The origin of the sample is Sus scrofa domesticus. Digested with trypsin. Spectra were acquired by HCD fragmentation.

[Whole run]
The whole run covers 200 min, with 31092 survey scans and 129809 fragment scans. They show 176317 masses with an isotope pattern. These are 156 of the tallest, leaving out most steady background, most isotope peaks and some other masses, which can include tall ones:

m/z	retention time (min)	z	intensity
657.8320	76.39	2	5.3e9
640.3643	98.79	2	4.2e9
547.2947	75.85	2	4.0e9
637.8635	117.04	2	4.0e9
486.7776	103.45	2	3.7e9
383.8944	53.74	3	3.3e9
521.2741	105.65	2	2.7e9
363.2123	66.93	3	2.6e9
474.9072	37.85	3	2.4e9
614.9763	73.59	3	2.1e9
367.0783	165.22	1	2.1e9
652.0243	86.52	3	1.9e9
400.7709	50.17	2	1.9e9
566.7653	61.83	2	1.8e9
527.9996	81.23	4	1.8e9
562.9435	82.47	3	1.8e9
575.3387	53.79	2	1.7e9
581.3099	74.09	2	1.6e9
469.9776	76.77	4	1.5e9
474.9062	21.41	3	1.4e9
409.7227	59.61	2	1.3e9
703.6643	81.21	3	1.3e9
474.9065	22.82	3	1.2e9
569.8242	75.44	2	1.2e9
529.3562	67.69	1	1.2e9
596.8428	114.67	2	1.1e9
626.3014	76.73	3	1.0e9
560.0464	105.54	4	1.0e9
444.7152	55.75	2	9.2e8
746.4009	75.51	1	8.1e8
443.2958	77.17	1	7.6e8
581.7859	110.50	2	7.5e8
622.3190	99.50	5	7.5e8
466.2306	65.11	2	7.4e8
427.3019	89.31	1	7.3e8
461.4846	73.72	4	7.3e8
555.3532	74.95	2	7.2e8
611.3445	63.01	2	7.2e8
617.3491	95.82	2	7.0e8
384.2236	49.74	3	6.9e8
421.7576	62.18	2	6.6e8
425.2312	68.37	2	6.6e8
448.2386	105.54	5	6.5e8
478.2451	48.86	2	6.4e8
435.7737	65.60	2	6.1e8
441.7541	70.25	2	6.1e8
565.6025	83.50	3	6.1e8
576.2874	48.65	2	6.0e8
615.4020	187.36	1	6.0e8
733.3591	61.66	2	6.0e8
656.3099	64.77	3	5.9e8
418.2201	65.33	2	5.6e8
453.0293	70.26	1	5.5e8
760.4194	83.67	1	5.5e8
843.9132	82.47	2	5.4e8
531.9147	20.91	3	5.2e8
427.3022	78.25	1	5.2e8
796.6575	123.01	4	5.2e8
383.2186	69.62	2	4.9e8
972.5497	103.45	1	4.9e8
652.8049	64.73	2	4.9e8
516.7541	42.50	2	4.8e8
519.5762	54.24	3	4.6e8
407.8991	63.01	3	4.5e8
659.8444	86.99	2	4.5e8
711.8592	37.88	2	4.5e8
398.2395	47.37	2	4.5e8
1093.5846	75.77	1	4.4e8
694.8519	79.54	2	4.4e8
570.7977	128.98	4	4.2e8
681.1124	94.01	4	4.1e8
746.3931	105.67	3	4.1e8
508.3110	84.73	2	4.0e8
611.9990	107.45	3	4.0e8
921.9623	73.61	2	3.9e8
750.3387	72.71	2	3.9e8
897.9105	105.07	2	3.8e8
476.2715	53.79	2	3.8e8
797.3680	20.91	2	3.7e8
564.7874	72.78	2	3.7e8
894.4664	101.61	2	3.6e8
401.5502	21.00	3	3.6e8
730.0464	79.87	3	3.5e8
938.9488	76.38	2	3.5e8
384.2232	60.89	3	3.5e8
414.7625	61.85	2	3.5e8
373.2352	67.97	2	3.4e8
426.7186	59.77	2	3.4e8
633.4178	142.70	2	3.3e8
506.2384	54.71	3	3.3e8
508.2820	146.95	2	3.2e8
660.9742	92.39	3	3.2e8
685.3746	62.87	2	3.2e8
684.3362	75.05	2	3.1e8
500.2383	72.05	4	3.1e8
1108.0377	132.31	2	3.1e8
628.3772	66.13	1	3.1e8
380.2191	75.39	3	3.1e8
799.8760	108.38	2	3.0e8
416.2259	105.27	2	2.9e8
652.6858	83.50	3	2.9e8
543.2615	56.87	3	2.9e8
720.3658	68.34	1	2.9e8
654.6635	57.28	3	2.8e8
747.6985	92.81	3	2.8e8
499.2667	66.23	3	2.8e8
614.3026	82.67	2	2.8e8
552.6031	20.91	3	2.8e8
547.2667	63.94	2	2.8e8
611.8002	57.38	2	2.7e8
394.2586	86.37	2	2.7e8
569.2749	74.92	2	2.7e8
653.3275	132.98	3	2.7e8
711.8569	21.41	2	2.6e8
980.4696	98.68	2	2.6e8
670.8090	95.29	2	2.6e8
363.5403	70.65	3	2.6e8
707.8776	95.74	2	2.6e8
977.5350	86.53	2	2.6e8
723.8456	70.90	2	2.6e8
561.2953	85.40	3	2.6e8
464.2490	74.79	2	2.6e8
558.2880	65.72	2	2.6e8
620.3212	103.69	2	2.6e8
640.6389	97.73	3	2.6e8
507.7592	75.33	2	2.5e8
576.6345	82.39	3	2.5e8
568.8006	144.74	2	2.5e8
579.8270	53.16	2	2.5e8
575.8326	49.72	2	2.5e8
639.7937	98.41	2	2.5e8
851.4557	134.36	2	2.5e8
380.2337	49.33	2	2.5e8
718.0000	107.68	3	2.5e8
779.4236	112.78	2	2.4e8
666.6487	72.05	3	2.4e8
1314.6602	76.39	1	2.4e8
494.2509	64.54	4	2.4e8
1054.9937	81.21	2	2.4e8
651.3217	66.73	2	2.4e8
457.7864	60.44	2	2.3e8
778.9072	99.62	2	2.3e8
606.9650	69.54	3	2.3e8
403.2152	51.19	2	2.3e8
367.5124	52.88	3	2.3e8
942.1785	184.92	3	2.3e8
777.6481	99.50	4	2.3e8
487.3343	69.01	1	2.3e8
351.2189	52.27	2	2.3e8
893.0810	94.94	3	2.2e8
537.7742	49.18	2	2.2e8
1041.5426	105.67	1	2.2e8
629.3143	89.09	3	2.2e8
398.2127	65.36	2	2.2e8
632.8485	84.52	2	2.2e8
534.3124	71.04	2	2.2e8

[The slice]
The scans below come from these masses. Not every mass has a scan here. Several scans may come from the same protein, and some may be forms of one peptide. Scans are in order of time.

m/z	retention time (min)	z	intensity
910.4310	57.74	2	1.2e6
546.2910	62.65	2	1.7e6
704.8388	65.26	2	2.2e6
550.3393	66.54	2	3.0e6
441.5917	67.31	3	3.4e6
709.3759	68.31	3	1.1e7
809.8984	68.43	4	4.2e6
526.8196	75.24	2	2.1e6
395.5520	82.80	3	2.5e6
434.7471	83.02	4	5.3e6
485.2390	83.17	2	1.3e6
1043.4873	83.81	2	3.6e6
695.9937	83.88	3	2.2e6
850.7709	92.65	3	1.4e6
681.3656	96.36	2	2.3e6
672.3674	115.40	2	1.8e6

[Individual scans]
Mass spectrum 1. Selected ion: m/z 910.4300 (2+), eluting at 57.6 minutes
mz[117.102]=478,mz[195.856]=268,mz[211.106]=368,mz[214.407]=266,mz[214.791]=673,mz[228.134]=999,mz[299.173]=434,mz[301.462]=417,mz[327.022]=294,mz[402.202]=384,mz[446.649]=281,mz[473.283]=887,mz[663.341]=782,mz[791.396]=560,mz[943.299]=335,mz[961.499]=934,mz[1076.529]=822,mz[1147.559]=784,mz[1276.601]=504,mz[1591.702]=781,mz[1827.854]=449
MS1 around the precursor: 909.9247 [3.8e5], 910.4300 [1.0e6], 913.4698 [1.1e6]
Peak assignments:
m/z 211.106: b2-NH3
m/z 228.134: b2
m/z 299.173: b3
m/z 663.341: y6
m/z 791.396: y7
m/z 961.499: y9
m/z 1076.529: y10
m/z 1147.559: y11
m/z 1276.601: y12
m/z 1591.702: y15
Peptide matches:
1. VQAEDEADGLQTTQASR selected as M+1	99%

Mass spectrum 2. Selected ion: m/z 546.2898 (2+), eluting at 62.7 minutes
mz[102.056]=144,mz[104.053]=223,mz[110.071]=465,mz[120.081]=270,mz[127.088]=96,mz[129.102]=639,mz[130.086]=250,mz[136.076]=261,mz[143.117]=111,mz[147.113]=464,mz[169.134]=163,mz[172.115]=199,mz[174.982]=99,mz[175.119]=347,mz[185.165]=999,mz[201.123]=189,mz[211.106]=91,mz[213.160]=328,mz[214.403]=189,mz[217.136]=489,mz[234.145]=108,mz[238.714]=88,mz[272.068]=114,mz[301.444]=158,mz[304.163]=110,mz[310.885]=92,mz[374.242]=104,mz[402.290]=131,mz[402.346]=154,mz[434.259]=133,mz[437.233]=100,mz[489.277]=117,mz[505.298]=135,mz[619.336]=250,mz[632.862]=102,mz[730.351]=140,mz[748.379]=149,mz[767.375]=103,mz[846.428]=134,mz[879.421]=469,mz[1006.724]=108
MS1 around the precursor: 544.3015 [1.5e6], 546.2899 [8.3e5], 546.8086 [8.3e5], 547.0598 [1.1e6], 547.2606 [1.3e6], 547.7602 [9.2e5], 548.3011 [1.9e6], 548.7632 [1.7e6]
Peak assignments:
m/z 102.056: imm E
m/z 104.053: imm M
m/z 129.102: y1-H2O
m/z 130.086: y1-NH3
m/z 147.113: y1
m/z 185.165: a2
m/z 213.160: b2
m/z 234.145: y2
m/z 434.259: y4
m/z 505.298: y5
m/z 619.336: y6
m/z 748.379: y7
m/z 879.421: y8
Peptide matches:
1. LVMENASLSK	99%

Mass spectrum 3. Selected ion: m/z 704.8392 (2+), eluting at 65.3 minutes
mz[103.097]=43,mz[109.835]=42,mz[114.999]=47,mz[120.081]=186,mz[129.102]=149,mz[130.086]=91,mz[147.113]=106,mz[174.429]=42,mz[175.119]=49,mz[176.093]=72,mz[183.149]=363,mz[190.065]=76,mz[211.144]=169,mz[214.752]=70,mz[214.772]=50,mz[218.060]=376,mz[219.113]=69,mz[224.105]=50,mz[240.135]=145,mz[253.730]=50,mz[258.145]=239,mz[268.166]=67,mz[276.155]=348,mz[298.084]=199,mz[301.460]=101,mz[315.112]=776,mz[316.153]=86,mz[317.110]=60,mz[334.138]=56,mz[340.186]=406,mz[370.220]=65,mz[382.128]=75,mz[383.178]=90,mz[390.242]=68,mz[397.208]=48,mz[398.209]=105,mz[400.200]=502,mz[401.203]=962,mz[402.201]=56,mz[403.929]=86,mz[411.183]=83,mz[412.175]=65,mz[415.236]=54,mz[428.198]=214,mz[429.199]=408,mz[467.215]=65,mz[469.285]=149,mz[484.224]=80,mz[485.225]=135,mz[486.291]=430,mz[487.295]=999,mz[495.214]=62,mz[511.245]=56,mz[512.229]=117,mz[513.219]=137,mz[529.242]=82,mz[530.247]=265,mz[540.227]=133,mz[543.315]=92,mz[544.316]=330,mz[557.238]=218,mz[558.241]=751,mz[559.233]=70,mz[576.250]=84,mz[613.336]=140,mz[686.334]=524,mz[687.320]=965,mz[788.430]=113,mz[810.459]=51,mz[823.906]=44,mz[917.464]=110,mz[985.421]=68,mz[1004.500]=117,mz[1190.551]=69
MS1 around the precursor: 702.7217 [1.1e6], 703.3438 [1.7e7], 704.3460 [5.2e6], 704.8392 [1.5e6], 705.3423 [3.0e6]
Peak assignments:
m/z 120.081: imm F
m/z 175.119: y1
m/z 219.113: b2
m/z 334.138: b3
m/z 788.430: y7
m/z 917.464: y8
m/z 1004.500: y9
m/z 1190.551: y11
Peptide matches:
1. FADASEEAVSVQR	90%

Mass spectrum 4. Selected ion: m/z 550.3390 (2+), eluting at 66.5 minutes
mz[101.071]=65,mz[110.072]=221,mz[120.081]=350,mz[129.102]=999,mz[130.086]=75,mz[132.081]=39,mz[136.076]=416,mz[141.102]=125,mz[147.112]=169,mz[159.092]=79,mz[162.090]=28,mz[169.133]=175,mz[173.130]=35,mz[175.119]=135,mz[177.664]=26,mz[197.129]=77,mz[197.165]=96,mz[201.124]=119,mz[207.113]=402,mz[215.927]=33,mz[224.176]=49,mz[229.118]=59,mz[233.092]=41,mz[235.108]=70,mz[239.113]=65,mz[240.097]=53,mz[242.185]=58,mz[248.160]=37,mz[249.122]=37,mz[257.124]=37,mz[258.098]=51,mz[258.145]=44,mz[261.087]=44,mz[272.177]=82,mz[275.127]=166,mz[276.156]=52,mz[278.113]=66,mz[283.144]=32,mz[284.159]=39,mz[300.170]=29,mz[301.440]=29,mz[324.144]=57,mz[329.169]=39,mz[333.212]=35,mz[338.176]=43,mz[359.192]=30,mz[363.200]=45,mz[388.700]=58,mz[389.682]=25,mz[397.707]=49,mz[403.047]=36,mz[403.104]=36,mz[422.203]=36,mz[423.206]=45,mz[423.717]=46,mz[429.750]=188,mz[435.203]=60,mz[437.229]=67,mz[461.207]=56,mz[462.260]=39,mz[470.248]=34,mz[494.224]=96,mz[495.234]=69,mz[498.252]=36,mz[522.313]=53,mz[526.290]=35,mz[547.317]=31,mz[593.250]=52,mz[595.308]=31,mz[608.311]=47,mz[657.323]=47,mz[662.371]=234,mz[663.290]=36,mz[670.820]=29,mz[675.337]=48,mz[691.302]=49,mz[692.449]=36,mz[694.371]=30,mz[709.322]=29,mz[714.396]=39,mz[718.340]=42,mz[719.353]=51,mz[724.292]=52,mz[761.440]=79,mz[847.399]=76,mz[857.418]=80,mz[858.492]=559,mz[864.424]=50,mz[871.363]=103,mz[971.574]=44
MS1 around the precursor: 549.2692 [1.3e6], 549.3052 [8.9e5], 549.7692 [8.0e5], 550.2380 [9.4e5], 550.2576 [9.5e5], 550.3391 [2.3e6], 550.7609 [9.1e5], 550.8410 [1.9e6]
Peak assignments:
m/z 129.102: y1-H2O
m/z 130.086: y1-NH3
m/z 147.112: y1
m/z 224.176: b2-H2O
m/z 242.185: b2
m/z 333.212: y3
m/z 429.750: y8(2+)
m/z 462.260: y4
m/z 662.371: y6
m/z 761.440: y7
m/z 858.492: y8
m/z 971.574: y9
Peptide matches:
1. KLPVSLESVK	99%
Further peaks fit a co-eluting peptide: VEFMDDTSR, 2+, precursor 550.24. Ions: y1 175.119, b2 229.118, y3 363.200, y5 593.250, y6 724.292, y7 871.363

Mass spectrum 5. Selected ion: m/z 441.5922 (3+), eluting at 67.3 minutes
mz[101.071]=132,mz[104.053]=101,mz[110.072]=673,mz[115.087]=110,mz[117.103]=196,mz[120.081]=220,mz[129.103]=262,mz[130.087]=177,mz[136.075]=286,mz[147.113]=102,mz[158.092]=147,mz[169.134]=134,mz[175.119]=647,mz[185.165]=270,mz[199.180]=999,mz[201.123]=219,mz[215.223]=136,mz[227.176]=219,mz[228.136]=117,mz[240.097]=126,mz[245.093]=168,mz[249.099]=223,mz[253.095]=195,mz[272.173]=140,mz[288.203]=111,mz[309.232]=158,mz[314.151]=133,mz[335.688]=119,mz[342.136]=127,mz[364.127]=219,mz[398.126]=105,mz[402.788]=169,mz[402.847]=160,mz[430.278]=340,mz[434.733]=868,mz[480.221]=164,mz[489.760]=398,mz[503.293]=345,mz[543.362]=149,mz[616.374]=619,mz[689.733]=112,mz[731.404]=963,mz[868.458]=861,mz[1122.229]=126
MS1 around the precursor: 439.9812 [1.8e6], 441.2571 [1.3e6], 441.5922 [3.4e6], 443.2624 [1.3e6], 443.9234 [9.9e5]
Peak assignments:
m/z 101.071: imm Q
m/z 110.072: imm H
m/z 158.092: y1-NH3
m/z 175.119: y1
m/z 199.180: a2
m/z 227.176: b2
m/z 228.136: VQ internal
m/z 253.095: HD internal
m/z 288.203: y2
m/z 434.733: y7(2+)
m/z 480.221: VQHD internal
m/z 489.760: y8-H2O(2+)
m/z 503.293: y4
m/z 616.374: y5
m/z 731.404: y6
m/z 868.458: y7
Peptide matches:
1. LLVQHDINTLR selected as M+1	99%

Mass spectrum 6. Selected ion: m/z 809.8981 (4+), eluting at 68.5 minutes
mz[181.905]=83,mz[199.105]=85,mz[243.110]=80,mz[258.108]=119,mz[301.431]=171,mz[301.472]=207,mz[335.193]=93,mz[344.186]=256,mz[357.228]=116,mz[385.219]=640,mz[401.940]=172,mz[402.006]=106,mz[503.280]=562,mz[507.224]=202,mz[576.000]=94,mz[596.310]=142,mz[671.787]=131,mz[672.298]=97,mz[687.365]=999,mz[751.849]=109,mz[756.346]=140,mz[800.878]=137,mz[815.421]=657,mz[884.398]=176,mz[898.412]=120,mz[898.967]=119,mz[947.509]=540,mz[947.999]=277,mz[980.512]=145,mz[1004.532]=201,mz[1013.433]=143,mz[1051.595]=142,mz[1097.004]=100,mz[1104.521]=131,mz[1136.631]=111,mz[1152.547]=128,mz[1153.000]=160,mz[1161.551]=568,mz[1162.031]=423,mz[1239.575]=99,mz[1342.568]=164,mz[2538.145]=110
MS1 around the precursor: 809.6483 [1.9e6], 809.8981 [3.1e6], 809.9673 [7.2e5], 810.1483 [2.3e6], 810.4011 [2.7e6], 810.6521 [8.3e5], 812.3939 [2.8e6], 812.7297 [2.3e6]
Peak assignments:
m/z 258.108: QE internal
m/z 335.193: y3
m/z 344.186: y7(2+)
m/z 357.228: a3
m/z 385.219: b3
m/z 503.280: y5
m/z 507.224: b9(2+)
m/z 596.310: b6
m/z 671.787: b12(2+)
m/z 687.365: y7
m/z 756.346: b7
m/z 815.421: y9
m/z 884.398: b8
m/z 898.412: b16(2+)
m/z 898.967: y19(2+)
m/z 947.509: y20(2+)
m/z 1004.532: y21(2+)
m/z 1013.433: b9
m/z 1104.521: b20(2+)
m/z 1152.547: b22-H2O(2+)
m/z 1161.551: b22(2+)
m/z 1239.575: b24(2+)
m/z 1342.568: b12
Peptide matches:
1. RVEPGGC(cam)QESQNPSLRPSLDGGVGAPSPASTK selected as M+1	99%

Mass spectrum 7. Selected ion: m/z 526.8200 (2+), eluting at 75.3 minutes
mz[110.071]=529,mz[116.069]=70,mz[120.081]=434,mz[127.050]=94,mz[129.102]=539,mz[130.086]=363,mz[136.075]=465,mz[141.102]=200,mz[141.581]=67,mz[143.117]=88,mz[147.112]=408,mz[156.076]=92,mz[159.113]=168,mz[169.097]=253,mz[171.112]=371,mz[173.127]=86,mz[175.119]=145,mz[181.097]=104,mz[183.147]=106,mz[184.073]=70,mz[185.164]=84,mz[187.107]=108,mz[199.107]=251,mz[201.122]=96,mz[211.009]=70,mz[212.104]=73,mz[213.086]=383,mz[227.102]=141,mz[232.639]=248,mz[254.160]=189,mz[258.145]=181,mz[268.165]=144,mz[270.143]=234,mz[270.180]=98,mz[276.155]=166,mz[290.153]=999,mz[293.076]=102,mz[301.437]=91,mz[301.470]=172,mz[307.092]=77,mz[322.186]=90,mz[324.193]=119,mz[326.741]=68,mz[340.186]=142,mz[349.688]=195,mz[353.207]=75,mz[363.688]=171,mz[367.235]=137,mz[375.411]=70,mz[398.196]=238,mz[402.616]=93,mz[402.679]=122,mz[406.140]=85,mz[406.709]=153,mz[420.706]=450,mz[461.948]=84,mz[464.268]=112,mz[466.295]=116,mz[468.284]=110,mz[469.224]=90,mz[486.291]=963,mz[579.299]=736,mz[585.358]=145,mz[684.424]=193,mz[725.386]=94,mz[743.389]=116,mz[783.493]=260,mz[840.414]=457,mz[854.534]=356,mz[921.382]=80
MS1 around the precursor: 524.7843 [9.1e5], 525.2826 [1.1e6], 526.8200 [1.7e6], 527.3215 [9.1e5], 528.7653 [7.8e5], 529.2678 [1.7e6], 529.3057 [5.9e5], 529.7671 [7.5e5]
Peak assignments:
m/z 129.102: y1-H2O
m/z 130.086: y1-NH3
m/z 147.112: y1
m/z 171.112: a2
m/z 181.097: b2-H2O
m/z 199.107: b2
m/z 258.145: y2-H2O
m/z 268.165: PAV internal
m/z 270.143: b3
m/z 270.180: AVV internal
m/z 276.155: y2
m/z 340.186: PIE internal
m/z 367.235: PAVV internal
m/z 468.284: b5
m/z 486.291: y4
m/z 585.358: y5
m/z 684.424: y6
m/z 783.493: y7
m/z 854.534: y8
Peptide matches:
1. TPAVVVPIEK	99%

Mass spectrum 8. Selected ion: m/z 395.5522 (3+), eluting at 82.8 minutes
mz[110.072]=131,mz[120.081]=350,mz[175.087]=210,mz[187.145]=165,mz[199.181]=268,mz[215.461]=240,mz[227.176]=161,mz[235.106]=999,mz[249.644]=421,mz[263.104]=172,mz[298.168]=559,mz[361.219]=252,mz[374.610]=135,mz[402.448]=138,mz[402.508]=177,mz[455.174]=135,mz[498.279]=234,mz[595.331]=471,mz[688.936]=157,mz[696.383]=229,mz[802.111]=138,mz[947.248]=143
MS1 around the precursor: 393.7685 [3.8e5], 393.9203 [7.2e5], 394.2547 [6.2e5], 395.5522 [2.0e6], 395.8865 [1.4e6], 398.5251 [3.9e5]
Peak assignments:
m/z 110.072: imm H
m/z 120.081: imm F
m/z 199.181: LI-CO internal
m/z 227.176: LI internal
m/z 235.106: a2
m/z 249.644: y4(2+)
m/z 263.104: b2
m/z 298.168: y5(2+)
m/z 361.219: y3
m/z 498.279: y4
m/z 595.331: y5
m/z 696.383: y6
Peptide matches:
1. DFLITPHVSR	99%

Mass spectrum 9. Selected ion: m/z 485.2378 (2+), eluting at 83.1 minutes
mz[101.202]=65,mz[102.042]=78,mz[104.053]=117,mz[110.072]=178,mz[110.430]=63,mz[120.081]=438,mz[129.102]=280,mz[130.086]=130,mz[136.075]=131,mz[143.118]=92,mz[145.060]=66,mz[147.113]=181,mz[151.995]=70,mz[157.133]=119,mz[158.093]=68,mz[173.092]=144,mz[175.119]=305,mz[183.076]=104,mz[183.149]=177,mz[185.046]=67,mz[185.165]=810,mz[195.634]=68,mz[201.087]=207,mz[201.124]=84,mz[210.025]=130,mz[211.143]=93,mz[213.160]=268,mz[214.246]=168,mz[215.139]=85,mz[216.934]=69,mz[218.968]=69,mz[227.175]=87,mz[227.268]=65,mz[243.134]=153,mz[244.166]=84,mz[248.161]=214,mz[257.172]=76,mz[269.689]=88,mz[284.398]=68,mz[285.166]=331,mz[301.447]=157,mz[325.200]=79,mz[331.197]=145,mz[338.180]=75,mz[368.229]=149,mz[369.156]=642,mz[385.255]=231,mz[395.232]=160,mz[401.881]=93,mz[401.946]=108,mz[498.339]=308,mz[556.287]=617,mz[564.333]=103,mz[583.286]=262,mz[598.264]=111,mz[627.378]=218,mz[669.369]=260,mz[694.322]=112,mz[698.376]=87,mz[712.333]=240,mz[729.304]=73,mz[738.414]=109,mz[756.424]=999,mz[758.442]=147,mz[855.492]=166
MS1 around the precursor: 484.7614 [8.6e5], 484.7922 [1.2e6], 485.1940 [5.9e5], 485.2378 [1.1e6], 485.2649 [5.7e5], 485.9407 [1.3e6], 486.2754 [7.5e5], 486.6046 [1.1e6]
Peak assignments:
m/z 104.053: imm M
m/z 120.081: imm F
m/z 129.102: y1-H2O
m/z 130.086: y1-NH3
m/z 145.060: b2
m/z 147.113: y1
m/z 248.161: y2
m/z 395.232: y3
m/z 583.286: y5
m/z 694.322: y6-H2O
m/z 712.333: y6
Peptide matches:
1. SGLEGMFTK	99%

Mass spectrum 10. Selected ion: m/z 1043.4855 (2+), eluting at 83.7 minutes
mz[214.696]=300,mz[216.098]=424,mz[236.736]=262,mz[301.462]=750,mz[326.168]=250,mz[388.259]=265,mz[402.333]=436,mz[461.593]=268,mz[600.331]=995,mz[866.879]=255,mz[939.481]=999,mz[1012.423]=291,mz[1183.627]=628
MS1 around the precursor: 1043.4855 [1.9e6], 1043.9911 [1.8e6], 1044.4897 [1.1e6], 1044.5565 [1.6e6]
Peak assignments:
m/z 216.098: b2
m/z 388.259: y3
m/z 600.331: y5
m/z 939.481: y8
m/z 1183.627: y10
Peptide matches:
1. SQANLDNC(cam)PFPNQPDLQK	90%

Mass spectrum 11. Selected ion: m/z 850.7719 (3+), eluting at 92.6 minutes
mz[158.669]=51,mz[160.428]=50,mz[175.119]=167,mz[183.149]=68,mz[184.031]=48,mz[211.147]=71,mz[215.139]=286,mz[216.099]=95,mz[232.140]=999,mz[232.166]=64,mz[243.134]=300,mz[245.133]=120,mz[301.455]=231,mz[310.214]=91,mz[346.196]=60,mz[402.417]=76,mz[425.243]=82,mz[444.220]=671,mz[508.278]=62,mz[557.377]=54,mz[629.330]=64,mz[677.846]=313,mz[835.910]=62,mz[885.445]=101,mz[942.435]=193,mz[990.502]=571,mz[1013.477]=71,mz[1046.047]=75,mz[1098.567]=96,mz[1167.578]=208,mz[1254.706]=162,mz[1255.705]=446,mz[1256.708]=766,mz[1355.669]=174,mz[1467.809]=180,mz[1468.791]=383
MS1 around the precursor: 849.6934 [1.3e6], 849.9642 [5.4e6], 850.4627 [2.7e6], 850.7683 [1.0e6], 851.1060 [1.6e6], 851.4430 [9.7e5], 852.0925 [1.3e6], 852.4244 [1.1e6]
Peak assignments:
m/z 175.119: y1
m/z 215.139: a2
m/z 243.134: b2
m/z 310.214: PLV internal
m/z 425.243: b4-H2O
m/z 835.910: y16(2+)
m/z 885.445: y17(2+)
m/z 942.435: y9
m/z 990.502: y19(2+)
m/z 1167.578: y11
m/z 1355.669: y13
Peptide matches:
1. ELLSQPLVDTVSTPKPGSENAPDR	90%

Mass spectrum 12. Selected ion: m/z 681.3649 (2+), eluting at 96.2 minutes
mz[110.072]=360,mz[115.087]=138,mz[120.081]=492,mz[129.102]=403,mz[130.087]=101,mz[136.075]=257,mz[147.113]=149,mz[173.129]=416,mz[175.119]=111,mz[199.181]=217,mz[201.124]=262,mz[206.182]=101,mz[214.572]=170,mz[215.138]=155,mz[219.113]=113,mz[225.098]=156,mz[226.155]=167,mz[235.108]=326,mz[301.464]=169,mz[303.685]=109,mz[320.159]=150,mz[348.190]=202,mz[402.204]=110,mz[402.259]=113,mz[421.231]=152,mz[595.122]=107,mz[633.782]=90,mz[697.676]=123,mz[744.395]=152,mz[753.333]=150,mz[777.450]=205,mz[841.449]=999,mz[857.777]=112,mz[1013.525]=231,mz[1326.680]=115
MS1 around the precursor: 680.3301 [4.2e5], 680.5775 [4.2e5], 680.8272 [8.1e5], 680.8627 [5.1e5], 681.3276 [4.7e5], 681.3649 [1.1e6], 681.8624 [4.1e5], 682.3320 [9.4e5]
Peak assignments:
m/z 120.081: imm F
m/z 173.129: a2
m/z 175.119: y1
m/z 201.124: b2
m/z 219.113: FA internal
m/z 320.159: FAT internal
m/z 348.190: b3
m/z 421.231: y8(2+)
m/z 744.395: y7
m/z 841.449: y8
m/z 1013.525: y10
Peptide matches:
1. SIFATPAAELANR selected as M+1	80%

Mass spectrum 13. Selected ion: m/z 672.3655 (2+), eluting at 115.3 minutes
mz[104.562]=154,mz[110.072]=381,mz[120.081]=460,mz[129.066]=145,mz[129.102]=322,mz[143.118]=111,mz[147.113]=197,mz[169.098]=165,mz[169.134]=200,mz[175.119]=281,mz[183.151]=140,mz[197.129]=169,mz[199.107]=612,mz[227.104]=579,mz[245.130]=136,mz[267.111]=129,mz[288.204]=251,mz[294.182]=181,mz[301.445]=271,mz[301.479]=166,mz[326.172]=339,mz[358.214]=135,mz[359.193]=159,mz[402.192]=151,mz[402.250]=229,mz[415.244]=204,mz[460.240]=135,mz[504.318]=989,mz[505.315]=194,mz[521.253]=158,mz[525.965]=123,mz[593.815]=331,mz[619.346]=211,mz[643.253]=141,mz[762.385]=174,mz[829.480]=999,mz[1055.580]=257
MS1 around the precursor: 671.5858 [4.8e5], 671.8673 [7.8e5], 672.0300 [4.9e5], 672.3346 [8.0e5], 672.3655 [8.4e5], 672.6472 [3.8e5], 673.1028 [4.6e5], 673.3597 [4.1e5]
Peak assignments:
m/z 120.081: imm F
m/z 129.102: y1-H2O
m/z 147.113: y1
m/z 294.182: y2
m/z 326.172: PID internal
m/z 358.214: PLF internal
m/z 415.244: y7(2+)
m/z 504.318: y4
m/z 619.346: y5
m/z 829.480: y7
m/z 1055.580: y9
Peptide matches:
1. SSIPEPIDPLFK selected as M+1	99%

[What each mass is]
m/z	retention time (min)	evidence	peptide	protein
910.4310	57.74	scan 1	VQAEDEADGLQTTQASR selected as M+1	CLIP1
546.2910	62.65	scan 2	LVMENASLSK	UACA
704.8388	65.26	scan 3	FADASEEAVSVQR	CLIP1
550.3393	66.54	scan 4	KLPVSLESVK	E3 SUMO-protein ligase RanBP2 (A0A8D0XIB6)
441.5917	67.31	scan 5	LLVQHDINTLR selected as M+1	E3 SUMO-protein ligase RanBP2 (A0A8D0XIB6)
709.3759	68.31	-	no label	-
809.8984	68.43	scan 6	RVEPGGC(cam)QESQNPSLRPSLDGGVGAPSPASTK selected as M+1	E3 SUMO-protein ligase RanBP2 (A0A8D0XIB6)
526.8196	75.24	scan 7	TPAVVVPIEK	CLIP1
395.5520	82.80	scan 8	DFLITPHVSR	E3 SUMO-protein ligase RanBP2 (A0A8D0XIB6)
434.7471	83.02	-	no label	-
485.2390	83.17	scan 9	SGLEGMFTK	E3 SUMO-protein ligase RanBP2 (A0A8D0XIB6)
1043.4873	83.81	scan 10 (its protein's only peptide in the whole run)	SQANLDNC(cam)PFPNQPDLQK	CST3 (rests on one peptide)
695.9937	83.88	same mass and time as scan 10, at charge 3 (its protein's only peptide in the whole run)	SQANLDNC(cam)PFPNQPDLQK	CST3 (rests on one peptide)
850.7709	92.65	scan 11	ELLSQPLVDTVSTPKPGSENAPDR	E3 SUMO-protein ligase RanBP2 (A0A8D0XIB6)
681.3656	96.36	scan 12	SIFATPAAELANR selected as M+1 (uncertain)	E3 SUMO-protein ligase RanBP2 (A0A8D0XIB6), if the peptide is right
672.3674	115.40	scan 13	SSIPEPIDPLFK selected as M+1	E3 SUMO-protein ligase RanBP2 (A0A8D0XIB6)

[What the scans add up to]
- Scans 1, 3 and 7: 3 peptides of CAP-Gly domain containing linker protein 1 (CLIP1, F1REW5). These scans cover residues 25-34, 127-143 and 859-871 of its 2193 residues.
- Scans 4, 5, 6, 8, 9, 11 and 13: 7 peptides of E3 SUMO-protein ligase RanBP2 (LOC100511376, A0A8D0XIB6). These scans cover residues 605-615, 672-683, 786-795, 1426-1449, 1695-1703, 2432-2441 and 2558-2589 of its 3316 residues. Scan 12 may belong here too.